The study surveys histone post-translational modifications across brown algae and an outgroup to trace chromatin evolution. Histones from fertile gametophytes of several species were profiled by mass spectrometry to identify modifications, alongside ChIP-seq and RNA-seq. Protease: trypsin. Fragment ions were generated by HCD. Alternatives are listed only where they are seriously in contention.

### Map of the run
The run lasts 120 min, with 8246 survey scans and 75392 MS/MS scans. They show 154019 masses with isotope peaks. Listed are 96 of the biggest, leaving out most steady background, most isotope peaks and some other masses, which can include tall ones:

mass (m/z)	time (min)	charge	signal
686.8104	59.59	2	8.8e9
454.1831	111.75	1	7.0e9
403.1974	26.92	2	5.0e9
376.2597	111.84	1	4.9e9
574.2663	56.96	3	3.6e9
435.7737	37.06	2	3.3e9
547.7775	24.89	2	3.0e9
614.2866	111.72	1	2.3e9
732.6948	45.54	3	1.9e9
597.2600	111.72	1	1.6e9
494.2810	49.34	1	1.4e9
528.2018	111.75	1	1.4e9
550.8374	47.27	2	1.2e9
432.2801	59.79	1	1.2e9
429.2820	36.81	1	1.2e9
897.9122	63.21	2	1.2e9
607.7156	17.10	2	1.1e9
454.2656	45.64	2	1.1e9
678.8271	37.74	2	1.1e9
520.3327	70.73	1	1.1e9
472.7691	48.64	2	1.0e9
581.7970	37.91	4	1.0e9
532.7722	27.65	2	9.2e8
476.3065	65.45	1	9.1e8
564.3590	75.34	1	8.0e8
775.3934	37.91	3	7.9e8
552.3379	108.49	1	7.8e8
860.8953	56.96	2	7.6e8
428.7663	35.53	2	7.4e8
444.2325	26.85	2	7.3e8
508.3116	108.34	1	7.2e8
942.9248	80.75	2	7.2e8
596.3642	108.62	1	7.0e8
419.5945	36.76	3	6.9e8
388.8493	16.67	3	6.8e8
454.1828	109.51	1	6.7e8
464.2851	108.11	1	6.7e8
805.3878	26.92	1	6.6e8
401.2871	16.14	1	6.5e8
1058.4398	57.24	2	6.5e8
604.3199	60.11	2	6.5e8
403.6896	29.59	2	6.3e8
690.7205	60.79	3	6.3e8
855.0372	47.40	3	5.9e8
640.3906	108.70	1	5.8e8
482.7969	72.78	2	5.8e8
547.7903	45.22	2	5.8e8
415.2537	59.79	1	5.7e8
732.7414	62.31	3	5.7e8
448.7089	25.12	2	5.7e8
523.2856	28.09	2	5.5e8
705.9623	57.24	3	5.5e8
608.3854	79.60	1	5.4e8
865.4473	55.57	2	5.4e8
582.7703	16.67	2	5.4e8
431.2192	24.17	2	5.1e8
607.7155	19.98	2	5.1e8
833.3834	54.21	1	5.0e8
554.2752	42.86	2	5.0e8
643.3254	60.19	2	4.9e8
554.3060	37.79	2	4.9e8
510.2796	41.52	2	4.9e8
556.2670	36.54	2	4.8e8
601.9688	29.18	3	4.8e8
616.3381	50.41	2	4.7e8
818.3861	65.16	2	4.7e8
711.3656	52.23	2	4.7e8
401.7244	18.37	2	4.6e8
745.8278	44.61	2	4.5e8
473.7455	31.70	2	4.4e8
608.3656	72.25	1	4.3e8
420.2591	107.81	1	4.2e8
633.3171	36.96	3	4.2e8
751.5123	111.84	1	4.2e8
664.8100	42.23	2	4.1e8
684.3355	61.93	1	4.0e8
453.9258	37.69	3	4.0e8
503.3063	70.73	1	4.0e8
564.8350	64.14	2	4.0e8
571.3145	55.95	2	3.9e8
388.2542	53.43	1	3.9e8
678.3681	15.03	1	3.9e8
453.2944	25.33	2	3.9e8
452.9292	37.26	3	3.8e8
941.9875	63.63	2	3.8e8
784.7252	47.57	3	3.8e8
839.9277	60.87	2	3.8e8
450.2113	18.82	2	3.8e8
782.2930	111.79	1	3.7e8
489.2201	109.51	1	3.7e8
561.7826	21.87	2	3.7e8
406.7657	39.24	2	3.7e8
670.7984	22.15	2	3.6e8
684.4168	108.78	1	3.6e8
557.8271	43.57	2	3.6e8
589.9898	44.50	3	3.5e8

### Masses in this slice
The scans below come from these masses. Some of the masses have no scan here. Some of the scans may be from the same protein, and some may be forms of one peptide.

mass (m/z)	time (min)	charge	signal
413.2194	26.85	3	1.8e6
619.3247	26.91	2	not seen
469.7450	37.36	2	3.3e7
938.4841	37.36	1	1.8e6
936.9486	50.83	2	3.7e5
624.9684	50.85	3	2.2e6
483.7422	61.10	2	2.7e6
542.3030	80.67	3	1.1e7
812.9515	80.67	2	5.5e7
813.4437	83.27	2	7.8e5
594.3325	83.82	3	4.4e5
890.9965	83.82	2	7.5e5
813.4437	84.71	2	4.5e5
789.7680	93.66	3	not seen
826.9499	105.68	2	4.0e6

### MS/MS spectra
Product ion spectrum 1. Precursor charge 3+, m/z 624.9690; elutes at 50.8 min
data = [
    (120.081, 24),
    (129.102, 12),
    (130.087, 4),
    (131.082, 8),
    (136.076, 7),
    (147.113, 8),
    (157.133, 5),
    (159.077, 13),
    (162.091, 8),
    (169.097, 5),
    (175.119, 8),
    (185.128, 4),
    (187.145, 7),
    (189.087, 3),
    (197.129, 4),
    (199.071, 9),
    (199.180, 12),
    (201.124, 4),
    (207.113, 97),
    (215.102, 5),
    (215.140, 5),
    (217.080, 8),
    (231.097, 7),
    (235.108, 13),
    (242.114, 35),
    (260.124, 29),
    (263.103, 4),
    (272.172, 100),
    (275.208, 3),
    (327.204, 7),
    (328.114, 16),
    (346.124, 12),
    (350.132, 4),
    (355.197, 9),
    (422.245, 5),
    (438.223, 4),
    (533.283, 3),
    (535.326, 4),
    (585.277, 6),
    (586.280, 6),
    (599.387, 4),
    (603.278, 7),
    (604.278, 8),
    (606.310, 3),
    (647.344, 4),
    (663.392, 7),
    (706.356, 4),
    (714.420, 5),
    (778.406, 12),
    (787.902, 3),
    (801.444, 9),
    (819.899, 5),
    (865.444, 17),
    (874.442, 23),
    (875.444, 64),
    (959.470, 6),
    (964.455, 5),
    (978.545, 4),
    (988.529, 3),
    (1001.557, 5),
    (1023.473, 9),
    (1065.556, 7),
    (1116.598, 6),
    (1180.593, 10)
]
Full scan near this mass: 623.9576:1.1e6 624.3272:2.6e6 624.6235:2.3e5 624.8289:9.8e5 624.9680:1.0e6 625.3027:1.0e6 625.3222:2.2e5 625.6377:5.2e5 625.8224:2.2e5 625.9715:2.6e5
Proposed peptide: SFDTEIDSLSN[+0.9840]QIM[+15.9949]KK (90%); or SFDTEIDSLSNQ[+0.9840]IM[+15.9949]KK (10%)
Labelled peaks (first sequence): immonium F at 120.081, y1-H2O at 129.102, y1-NH3 at 130.087, y1 at 147.113, a2 at 207.113, b2 at 235.108, y2 at 275.208, internal DTE-H2O at 328.114, internal DTE at 346.124, b3 at 350.132, y3 at 422.245, y9 2+ at 533.283, y4 at 535.326, y5-CH4SO at 599.387, y11 2+ at 647.344, y5 at 663.392, y6 at 778.406, y14-CH4SO 2+ at 787.902, y7-CH4SO at 801.444, y14 2+ at 819.899, y7 at 865.444, y8 at 978.545, y9-CH4SO at 1001.557, y9 at 1065.556, y10-CH4SO at 1116.598, y10 at 1180.593

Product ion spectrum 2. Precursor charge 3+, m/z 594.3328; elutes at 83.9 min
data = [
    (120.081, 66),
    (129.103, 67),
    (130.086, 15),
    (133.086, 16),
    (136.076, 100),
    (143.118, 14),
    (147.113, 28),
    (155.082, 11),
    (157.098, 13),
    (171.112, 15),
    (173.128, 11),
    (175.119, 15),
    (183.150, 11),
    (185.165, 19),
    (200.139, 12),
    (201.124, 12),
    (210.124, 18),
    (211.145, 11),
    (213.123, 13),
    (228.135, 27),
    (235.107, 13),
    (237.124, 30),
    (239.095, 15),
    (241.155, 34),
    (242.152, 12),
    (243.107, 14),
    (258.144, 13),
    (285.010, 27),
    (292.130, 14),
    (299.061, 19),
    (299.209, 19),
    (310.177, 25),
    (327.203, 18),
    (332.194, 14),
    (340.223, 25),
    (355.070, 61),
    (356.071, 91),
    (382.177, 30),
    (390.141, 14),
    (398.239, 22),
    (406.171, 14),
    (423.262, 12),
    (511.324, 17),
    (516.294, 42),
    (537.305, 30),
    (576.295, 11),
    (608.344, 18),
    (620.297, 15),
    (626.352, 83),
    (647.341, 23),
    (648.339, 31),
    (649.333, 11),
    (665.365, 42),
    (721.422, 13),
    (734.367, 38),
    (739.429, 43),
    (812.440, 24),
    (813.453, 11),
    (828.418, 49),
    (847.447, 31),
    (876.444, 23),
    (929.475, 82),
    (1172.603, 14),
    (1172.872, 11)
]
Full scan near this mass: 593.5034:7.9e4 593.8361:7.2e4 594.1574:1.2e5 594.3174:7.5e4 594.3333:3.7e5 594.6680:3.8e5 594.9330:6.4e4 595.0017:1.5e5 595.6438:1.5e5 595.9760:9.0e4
Proposed peptide: [+27.9949]-KAVALDLLTYQNLYK (90%)
Labelled peaks: a1 at 129.103, y1-NH3 at 130.086, immonium Y at 136.076, internal AV-CO at 143.118, y1 at 147.113, b1 at 157.098, internal AV at 171.112, a2 at 200.139, b2-H2O at 210.124, b2 at 228.135, internal AVA at 242.152, internal QN at 243.107, internal YQ at 292.130, a3 at 299.209, y2 at 310.177, b3 at 327.203, b4 at 398.239, internal YQN at 406.171, y3 at 423.262, b5 at 511.324, y4 at 537.305, b6-H2O at 608.344, b6 at 626.352, y5-NH3 at 648.339, y5 at 665.365, b7-H2O at 721.422, b7 at 739.429, y7 at 929.475

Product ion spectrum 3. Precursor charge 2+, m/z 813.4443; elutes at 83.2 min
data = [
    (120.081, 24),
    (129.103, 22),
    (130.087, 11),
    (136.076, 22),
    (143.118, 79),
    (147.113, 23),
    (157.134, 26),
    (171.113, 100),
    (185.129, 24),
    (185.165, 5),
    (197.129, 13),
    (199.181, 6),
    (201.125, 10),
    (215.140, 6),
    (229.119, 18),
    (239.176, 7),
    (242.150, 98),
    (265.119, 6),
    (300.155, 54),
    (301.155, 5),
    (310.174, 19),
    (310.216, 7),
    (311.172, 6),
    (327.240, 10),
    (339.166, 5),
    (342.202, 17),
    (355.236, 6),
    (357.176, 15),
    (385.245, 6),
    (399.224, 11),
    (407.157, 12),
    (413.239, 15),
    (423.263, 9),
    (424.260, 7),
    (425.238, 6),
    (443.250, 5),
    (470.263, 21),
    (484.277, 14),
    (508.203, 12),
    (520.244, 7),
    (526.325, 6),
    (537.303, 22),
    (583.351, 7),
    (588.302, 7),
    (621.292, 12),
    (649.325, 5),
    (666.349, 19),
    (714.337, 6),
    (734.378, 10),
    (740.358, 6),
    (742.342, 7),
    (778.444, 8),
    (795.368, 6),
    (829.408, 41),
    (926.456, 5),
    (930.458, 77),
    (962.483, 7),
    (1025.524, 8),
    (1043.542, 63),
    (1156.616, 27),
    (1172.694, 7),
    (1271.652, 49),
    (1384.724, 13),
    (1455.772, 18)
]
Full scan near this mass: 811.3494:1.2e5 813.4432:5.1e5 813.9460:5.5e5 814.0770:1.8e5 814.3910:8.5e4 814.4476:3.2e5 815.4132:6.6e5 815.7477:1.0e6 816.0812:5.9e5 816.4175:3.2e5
Compared with scan 2, the neutral mass is about 155.10 Da lighter. The peaks in common include scan 2's y1, y2, y3 and y4.
Proposed peptide: AVALDLLTYQ[+0.9840]NLYK (95%); or AVALDLLTYQN[+0.9840]LYK (5%)
Labelled peaks (first sequence): y1-H2O at 129.103, y1-NH3 at 130.087, immonium Y at 136.076, a2 at 143.118, y1 at 147.113, internal AL-CO at 157.134, b2 at 171.113, internal AL at 185.129, internal LT-H2O at 197.129, internal LD-CO at 201.125, internal LT at 215.140, internal LD at 229.119, b3 at 242.150, internal TY at 265.119, internal ALD at 300.155, y2 at 310.174, a4 at 327.240, internal LDL at 342.202, b4 at 355.236, internal Q[+0.9840]NL at 357.176, internal VALD at 399.224, internal YQ[+0.9840]N at 407.157, internal ALDL at 413.239, y3 at 423.263, internal DLLT at 443.250, b5 at 470.263, internal TYQ[+0.9840]N at 508.203, internal YQ[+0.9840]NL at 520.244, y4 at 537.303, b6 at 583.351, y5-NH3 at 649.325, y5 at 666.349, y6 at 829.408, y7 at 930.458, y8-H2O at 1025.524, y8 at 1043.542, y9 at 1156.616, y10 at 1271.652, y11 at 1384.724, y12 at 1455.772

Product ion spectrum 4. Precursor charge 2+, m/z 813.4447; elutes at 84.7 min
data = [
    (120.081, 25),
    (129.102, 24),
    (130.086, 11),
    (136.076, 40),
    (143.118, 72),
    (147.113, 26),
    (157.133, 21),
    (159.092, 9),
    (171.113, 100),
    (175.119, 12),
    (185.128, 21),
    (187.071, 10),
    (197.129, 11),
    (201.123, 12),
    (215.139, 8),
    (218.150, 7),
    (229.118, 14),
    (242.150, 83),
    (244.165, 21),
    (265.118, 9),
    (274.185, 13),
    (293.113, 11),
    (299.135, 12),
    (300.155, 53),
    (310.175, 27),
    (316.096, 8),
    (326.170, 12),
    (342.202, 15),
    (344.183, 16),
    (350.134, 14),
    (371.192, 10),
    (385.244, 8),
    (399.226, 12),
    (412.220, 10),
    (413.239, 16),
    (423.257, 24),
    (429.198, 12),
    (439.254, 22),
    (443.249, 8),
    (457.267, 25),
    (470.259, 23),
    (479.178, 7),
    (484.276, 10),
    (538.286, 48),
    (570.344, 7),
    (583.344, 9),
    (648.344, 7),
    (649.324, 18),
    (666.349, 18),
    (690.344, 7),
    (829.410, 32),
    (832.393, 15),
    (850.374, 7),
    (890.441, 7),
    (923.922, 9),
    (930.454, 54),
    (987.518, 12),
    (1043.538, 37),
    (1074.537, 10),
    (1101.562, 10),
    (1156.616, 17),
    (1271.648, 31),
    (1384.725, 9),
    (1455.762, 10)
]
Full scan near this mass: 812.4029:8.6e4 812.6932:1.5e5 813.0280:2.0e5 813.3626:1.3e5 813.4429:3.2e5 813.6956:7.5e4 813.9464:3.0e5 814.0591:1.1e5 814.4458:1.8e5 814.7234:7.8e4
Same precursor as scan 3. A modification may sit on another residue here, which would move the fragments between the two sites. Shared peaks include scan 3's y5, y6, y7, y8, y9, y10, y11 and y12.
Proposed peptide: AVALDLLTYQN[+0.9840]LYK (98%)
Labelled peaks: y1-H2O at 129.102, y1-NH3 at 130.086, immonium Y at 136.076, a2 at 143.118, y1 at 147.113, internal AL-CO at 157.133, b2 at 171.113, internal AL at 185.128, internal LT-H2O at 197.129, internal LD-CO at 201.123, internal LT at 215.139, internal LD at 229.118, b3 at 242.150, internal TY at 265.118, internal ALD at 300.155, y2 at 310.175, internal LDL at 342.202, internal ALDL at 413.239, y3 at 423.257, internal DLLT at 443.249, b5 at 470.259, y4 at 538.286, b6 at 583.344, y5-NH3 at 649.324, y5 at 666.349, y6 at 829.410, y7 at 930.454, y8 at 1043.538, y9 at 1156.616, y10 at 1271.648, y11 at 1384.725, y12 at 1455.762

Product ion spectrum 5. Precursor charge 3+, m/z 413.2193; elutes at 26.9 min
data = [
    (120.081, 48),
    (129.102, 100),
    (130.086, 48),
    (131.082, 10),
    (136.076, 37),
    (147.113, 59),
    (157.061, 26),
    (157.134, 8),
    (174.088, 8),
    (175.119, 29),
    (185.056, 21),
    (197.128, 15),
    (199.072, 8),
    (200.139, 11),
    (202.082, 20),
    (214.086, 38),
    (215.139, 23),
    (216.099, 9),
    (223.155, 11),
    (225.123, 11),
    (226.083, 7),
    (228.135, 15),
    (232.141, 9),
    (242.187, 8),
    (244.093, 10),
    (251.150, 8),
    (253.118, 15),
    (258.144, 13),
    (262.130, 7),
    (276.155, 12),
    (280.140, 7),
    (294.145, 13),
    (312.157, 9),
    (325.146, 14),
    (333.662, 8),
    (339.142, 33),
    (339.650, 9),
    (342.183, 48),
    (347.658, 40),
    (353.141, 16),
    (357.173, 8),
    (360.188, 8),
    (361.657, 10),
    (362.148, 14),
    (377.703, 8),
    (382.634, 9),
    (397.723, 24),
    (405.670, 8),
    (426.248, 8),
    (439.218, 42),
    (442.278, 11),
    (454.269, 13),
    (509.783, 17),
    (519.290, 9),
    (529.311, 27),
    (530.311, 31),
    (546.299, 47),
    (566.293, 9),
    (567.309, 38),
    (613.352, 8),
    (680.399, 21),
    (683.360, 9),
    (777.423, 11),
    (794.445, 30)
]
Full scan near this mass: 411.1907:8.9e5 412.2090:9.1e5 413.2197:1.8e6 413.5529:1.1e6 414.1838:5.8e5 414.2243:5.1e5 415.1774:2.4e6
Proposed peptide: SNELNLKYEK (99%)
Labelled peaks: y1-H2O at 129.102, y1-NH3 at 130.086, immonium Y at 136.076, y1 at 147.113, a2 at 174.088, b2-NH3 at 185.056, b2 at 202.082, y2-H2O at 258.144, y2 at 276.155, y6 2+ at 397.723, y3 at 439.218, y7 2+ at 454.269, y8-H2O 2+ at 509.783, internal NLKY at 519.290, y4 at 567.309, y5 at 680.399, y6-NH3 at 777.423, y6 at 794.445

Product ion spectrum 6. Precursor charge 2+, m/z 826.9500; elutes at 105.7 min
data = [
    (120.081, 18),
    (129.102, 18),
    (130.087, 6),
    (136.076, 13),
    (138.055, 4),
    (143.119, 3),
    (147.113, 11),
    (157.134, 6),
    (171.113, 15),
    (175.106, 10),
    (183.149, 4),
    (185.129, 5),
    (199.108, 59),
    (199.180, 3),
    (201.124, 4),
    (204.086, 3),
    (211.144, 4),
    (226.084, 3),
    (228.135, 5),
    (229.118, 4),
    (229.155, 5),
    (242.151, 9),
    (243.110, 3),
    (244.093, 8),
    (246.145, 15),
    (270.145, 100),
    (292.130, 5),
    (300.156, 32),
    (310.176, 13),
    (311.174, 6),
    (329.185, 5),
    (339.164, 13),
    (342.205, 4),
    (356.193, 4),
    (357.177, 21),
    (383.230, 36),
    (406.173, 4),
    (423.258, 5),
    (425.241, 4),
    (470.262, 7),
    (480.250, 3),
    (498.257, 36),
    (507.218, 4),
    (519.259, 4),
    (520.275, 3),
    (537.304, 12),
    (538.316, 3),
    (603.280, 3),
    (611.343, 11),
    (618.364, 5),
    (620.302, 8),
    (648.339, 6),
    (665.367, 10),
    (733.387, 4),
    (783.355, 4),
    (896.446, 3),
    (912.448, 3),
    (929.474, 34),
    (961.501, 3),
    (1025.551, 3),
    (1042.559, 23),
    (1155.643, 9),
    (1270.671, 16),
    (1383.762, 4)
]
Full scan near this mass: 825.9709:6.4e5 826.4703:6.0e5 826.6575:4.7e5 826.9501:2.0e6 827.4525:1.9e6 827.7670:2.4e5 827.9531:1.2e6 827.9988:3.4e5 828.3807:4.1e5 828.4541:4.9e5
Relative to scan 2, the neutral mass is about 128.09 Da lighter. Shared peaks include scan 2's y1, y2, y3, y4, y5 and y7. Moved by the same mass: scan 2's b3 to 199.108 (b2 here), b4 to 270.145 (b3 here), b5 to 383.230 (b4 here), b6 to 498.257 (b5 here), b7 to 611.343 (b6 here).
Proposed peptide: [+27.9949]-AVALDLLTYQNLYK (90%)
Labelled peaks: y1-H2O at 129.102, y1-NH3 at 130.087, immonium Y at 136.076, y1 at 147.113, internal AL-CO at 157.134, a2 at 171.113, internal AL at 185.129, b2 at 199.108, internal LD-CO at 201.124, internal NL at 228.135, internal LD at 229.118, a3 at 242.151, internal QN at 243.110, b3 at 270.145, internal YQ at 292.130, internal ALD at 300.156, y2 at 310.176, internal LDL at 342.205, internal QNL at 356.193, b4 at 383.230, internal YQN at 406.173, y3 at 423.258, a5 at 470.262, b5-H2O at 480.250, b5 at 498.257, internal TYQN at 507.218, internal YQNL at 519.259, y4-NH3 at 520.275, y4 at 537.304, b6 at 611.343, y5-NH3 at 648.339, y5 at 665.367, y7-NH3 at 912.448, y7 at 929.474, y8 at 1042.559, y9 at 1155.643, y10 at 1270.671, y11 at 1383.762

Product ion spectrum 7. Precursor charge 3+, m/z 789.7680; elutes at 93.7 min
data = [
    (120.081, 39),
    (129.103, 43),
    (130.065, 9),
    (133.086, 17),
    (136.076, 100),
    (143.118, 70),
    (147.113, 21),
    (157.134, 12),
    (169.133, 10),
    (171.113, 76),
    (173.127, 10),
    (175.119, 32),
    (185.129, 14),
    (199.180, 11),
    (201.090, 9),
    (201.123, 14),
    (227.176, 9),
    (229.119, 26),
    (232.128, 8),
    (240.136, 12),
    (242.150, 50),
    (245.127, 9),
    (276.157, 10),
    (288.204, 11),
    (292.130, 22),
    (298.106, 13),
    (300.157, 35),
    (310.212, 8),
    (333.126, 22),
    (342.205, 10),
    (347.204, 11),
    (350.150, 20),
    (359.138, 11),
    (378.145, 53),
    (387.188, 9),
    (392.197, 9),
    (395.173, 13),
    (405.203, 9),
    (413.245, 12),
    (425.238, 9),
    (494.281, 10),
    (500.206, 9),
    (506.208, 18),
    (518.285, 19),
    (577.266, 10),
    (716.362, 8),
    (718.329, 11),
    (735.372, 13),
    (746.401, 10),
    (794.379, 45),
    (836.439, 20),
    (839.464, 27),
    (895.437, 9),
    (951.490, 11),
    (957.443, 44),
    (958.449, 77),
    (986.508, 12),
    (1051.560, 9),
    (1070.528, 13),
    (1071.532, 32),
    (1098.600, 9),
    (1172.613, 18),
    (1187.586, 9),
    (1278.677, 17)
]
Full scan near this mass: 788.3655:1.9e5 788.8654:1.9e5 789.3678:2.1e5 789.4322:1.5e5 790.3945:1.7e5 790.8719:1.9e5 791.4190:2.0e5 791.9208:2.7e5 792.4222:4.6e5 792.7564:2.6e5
Proposed peptide: AVALDLLTYQNLYKEILEEK as its M+1 isotope (90%)
Labelled peaks: y1-H2O at 129.103, immonium Y at 136.076, a2 at 143.118, y1 at 147.113, b2 at 171.113, b3 at 242.150, y2 at 276.157, internal ALD at 300.157, internal LDL at 342.205, y3-H2O at 387.188, y3 at 405.203, y4 at 518.285, y8 at 1051.560, y18 2+ at 1098.600, y10 at 1278.677

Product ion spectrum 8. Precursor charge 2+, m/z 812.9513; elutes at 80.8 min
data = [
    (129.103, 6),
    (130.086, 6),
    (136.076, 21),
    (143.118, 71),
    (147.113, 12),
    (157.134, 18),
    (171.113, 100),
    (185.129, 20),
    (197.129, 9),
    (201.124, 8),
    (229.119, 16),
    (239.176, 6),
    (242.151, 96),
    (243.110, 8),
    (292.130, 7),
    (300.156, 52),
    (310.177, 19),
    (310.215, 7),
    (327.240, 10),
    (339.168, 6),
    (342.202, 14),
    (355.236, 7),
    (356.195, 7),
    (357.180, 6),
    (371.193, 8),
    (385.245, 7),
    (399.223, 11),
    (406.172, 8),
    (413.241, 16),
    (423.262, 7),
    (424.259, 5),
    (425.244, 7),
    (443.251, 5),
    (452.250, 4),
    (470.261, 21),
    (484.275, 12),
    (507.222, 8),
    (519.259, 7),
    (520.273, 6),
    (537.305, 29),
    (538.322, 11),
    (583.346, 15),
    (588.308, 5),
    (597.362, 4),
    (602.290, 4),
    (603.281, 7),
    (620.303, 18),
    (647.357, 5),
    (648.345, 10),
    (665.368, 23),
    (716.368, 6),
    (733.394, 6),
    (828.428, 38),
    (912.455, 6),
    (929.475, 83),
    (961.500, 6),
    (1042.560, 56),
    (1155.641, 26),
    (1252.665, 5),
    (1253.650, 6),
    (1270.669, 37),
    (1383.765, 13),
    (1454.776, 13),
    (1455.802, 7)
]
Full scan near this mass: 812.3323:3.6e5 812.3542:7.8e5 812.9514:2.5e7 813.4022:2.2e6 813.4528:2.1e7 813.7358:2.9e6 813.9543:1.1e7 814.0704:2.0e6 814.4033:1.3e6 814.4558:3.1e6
Against scan 3, this peptide measures about 0.99 Da lighter. The peaks in common include scan 3's b3, b4, b5, b6, y1, y2, y3 and y4. Shifted by that mass: scan 3's y5 to 665.368, y6 to 828.428, y7 to 929.475, y8 to 1042.560, y9 to 1155.641.
Proposed peptide: AVALDLLTYQNLYK (99%)
Labelled peaks: y1-H2O at 129.103, y1-NH3 at 130.086, immonium Y at 136.076, a2 at 143.118, y1 at 147.113, internal AL-CO at 157.134, b2 at 171.113, internal AL at 185.129, internal LD-CO at 201.124, internal LD at 229.119, b3 at 242.151, internal QN at 243.110, internal YQ at 292.130, internal ALD at 300.156, y2 at 310.177, a4 at 327.240, internal LDL at 342.202, b4 at 355.236, internal QNL at 356.195, internal VALD at 399.223, internal YQN at 406.172, internal ALDL at 413.241, y3 at 423.262, internal DLLT at 443.251, b5-H2O at 452.250, b5 at 470.261, internal TYQN at 507.222, internal YQNL at 519.259, y4-NH3 at 520.273, y4 at 537.305, b6 at 583.346, y5 at 665.368, y6 at 828.428, y7-NH3 at 912.455, y7 at 929.475, y8 at 1042.560, y9 at 1155.641, y10-H2O at 1252.665, y10-NH3 at 1253.650, y10 at 1270.669, y11 at 1383.765

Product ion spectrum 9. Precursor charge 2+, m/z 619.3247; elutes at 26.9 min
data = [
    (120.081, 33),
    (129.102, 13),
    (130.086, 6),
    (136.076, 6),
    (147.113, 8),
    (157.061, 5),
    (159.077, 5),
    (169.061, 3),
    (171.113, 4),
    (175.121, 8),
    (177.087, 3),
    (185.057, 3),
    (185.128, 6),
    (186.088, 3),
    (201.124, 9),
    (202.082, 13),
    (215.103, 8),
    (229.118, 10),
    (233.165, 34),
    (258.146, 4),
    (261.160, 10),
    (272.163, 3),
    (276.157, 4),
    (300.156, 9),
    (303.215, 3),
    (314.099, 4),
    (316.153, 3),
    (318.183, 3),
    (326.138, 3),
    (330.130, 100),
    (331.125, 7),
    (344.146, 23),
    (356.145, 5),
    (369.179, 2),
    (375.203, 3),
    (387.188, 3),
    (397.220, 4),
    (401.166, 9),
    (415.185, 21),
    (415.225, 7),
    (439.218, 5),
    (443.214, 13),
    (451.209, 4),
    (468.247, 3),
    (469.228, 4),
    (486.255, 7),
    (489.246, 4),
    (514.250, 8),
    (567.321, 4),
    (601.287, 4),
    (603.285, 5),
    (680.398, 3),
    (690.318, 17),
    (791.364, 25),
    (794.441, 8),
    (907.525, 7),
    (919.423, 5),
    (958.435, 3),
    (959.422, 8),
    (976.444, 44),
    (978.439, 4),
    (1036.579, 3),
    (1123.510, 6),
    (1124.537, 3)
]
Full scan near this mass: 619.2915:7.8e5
Same neutral mass as scan 5, in a different charge state and at about the same time. Shared peaks include that scan's b2, y1, y2, y3, y5 and y6.
Proposed peptide: SNELNLKYEK (90%)
Labelled peaks: y1-H2O at 129.102, y1-NH3 at 130.086, immonium Y at 136.076, y1 at 147.113, b2-NH3 at 185.057, b2 at 202.082, y2-H2O at 258.146, y2 at 276.157, b3-NH3 at 314.099, b3 at 331.125, y3 at 439.218, y5 at 680.398, y6 at 794.441, y7 at 907.525

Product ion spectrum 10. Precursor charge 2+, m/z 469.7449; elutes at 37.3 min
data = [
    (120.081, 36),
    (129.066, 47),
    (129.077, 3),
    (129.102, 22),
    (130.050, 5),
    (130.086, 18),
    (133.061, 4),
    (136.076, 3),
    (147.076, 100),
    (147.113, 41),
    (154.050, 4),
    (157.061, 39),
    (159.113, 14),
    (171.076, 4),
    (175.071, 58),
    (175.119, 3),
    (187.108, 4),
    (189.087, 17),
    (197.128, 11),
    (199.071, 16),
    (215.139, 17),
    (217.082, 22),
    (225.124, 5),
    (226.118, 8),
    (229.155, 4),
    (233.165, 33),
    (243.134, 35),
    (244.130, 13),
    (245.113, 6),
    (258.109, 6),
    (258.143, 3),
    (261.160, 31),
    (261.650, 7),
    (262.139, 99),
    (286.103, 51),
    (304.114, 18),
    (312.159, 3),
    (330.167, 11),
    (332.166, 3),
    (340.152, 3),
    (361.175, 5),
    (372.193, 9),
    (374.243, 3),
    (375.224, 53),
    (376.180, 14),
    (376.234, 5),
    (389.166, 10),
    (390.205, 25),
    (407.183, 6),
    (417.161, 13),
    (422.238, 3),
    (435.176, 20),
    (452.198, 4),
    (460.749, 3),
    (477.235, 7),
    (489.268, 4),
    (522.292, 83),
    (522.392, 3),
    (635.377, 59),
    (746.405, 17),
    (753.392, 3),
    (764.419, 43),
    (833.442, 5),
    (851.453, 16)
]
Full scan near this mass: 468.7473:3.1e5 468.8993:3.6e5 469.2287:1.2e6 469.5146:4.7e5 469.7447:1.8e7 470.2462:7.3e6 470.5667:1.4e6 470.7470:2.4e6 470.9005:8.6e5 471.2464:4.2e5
Proposed peptide: SSEIFIDK (99%)
Labelled peaks: immonium F at 120.081, y1-H2O at 129.102, y1-NH3 at 130.086, a2 at 147.076, y1 at 147.113, b2-H2O at 157.061, b2 at 175.071, internal SE-CO at 189.087, internal SE-H2O at 199.071, internal EI-CO at 215.139, internal SE at 217.082, internal EI-H2O at 225.124, internal IF-CO at 233.165, internal EI at 243.134, y2-H2O at 244.130, y2-NH3 at 245.113, internal IF at 261.160, y4 2+ at 261.650, y2 at 262.139, b3-H2O at 286.103, b3 at 304.114, internal SEI at 330.167, internal EIF-H2O at 372.193, internal IFI at 374.243, y3 at 375.224, internal EIF at 390.205, internal SEIF at 477.235, internal IFID at 489.268, y4 at 522.292, y5 at 635.377, y6-H2O at 746.405, y6 at 764.419, y7-H2O at 833.442, y7 at 851.453

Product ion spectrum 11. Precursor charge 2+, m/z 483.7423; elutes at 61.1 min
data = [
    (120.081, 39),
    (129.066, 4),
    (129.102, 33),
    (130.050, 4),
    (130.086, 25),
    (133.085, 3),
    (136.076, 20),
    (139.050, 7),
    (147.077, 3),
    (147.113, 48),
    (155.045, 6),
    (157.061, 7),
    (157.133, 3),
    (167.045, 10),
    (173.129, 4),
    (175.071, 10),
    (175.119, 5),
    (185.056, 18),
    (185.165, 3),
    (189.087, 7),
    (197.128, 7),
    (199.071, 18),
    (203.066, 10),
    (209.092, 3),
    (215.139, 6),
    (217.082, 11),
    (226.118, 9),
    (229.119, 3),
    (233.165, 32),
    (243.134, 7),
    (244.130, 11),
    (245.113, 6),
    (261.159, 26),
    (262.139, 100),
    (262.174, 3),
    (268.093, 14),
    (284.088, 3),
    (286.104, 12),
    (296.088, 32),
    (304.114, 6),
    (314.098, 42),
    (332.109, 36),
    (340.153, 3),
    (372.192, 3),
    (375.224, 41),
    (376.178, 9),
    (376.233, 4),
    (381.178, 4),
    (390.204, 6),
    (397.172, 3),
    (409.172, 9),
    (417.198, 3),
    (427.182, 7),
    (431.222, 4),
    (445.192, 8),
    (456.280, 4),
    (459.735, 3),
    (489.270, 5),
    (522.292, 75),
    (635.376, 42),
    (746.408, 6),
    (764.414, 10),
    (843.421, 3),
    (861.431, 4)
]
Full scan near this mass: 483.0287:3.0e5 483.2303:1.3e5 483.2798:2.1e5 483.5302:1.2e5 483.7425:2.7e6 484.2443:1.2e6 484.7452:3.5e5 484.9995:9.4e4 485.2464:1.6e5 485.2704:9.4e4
Against scan 10, this peptide measures about 27.99 Da heavier. The peaks in common include that scan's y1, y2, y3, y4, y5 and y6. Shifted by that mass: that scan's b2 to 203.066, b3 to 332.109.
Proposed peptide: [+27.9949]-SSEIFIDK (80%); or SS[+27.9949]EIFIDK (5%)
Labelled peaks (first sequence): immonium F at 120.081, y1-H2O at 129.102, y1-NH3 at 130.086, y1 at 147.113, a2 at 175.071, b2-H2O at 185.056, internal SE-CO at 189.087, internal SE-H2O at 199.071, b2 at 203.066, internal EI-CO at 215.139, internal SE at 217.082, internal ID at 229.119, internal IF-CO at 233.165, internal EI at 243.134, y2-H2O at 244.130, y2-NH3 at 245.113, internal IF at 261.159, y2 at 262.139, a3 at 304.114, b3-H2O at 314.098, b3 at 332.109, internal EIF-H2O at 372.192, y3 at 375.224, internal EIF at 390.204, a4 at 417.198, b4-H2O at 427.182, b4 at 445.192, internal IFID at 489.270, y4 at 522.292, y5 at 635.376, y6-H2O at 746.408, y6 at 764.414

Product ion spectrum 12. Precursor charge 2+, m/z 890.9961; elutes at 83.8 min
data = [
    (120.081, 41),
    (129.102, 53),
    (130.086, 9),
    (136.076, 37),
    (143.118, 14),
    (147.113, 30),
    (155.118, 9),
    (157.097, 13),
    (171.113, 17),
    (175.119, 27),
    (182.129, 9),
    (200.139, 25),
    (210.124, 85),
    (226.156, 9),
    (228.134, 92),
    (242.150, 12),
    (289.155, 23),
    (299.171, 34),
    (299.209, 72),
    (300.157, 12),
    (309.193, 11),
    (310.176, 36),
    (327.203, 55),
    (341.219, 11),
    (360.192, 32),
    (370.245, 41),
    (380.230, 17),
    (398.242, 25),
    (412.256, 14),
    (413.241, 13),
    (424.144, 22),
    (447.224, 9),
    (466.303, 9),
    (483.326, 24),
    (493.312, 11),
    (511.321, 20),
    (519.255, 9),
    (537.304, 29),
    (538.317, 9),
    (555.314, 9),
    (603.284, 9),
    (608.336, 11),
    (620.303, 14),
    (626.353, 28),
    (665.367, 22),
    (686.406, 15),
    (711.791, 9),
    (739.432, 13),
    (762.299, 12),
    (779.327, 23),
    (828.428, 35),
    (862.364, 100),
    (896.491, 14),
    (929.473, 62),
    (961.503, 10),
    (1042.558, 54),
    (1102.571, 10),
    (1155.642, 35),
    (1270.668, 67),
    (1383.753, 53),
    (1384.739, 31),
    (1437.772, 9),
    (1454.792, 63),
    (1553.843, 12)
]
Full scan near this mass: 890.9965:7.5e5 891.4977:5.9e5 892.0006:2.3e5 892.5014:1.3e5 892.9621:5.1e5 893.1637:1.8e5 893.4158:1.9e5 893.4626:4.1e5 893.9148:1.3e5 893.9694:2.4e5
The same neutral mass as scan 2, at another charge and at about the same time. The peaks in common include that scan's b5, b6, b7, y1, y2, y4, y5 and y7.
Proposed peptide: [+27.9949]-KAVALDLLTYQNLYK (90%)
Labelled peaks: a1 at 129.102, y1-NH3 at 130.086, immonium Y at 136.076, internal AV-CO at 143.118, y1 at 147.113, b1 at 157.097, internal AV at 171.113, a2 at 200.139, b2-H2O at 210.124, b2 at 228.134, internal AVA at 242.150, a3 at 299.209, internal ALD at 300.157, b3-H2O at 309.193, y2 at 310.176, b3 at 327.203, a4 at 370.245, b4-H2O at 380.230, b4 at 398.242, internal ALDL at 413.241, a5 at 483.326, b5-H2O at 493.312, b5 at 511.321, internal YQNL at 519.255, y4 at 537.304, b6-H2O at 608.336, b6 at 626.353, y5 at 665.367, b7 at 739.432, y6 at 828.428, y7 at 929.473, y8 at 1042.558, y9 at 1155.642, y10 at 1270.668, y11 at 1383.753, y12-NH3 at 1437.772, y12 at 1454.792

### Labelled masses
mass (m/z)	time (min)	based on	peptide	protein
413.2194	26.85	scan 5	SNELNLKYEK	atpG
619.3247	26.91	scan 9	SNELNLKYEK	atpG
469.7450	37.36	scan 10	SSEIFIDK	atpG
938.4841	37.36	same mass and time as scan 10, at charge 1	SSEIFIDK	atpG
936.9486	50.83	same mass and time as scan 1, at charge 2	SFDTEIDSLSN[+0.9840]QIM[+15.9949]KK (site uncertain)	atpG
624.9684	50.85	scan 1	SFDTEIDSLSN[+0.9840]QIM[+15.9949]KK (site uncertain)	atpG
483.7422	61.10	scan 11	[+27.9949]-SSEIFIDK (site uncertain)	atpG
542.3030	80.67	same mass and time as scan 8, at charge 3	AVALDLLTYQNLYK	atpG
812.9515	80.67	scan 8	AVALDLLTYQNLYK	atpG
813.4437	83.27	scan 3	AVALDLLTYQ[+0.9840]NLYK (site uncertain)	atpG
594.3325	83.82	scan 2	[+27.9949]-KAVALDLLTYQNLYK	atpG
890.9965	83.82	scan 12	[+27.9949]-KAVALDLLTYQNLYK	atpG
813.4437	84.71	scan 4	AVALDLLTYQN[+0.9840]LYK	atpG
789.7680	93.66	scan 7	AVALDLLTYQNLYKEILEEK as its M+1 isotope	atpG
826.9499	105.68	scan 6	[+27.9949]-AVALDLLTYQNLYK	atpG

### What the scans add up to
- Scans 1, 2, 3, 4, 5, 6, 7, 8, 9, 10, 11 and 12: 6 peptides of ATP synthase CF0 subunit B (atpG, A0A6B7ILF6, Scytosiphon promiscuus). These scans cover residues 73-82, 89-109, 112-119 and 138-153 of its 157 residues.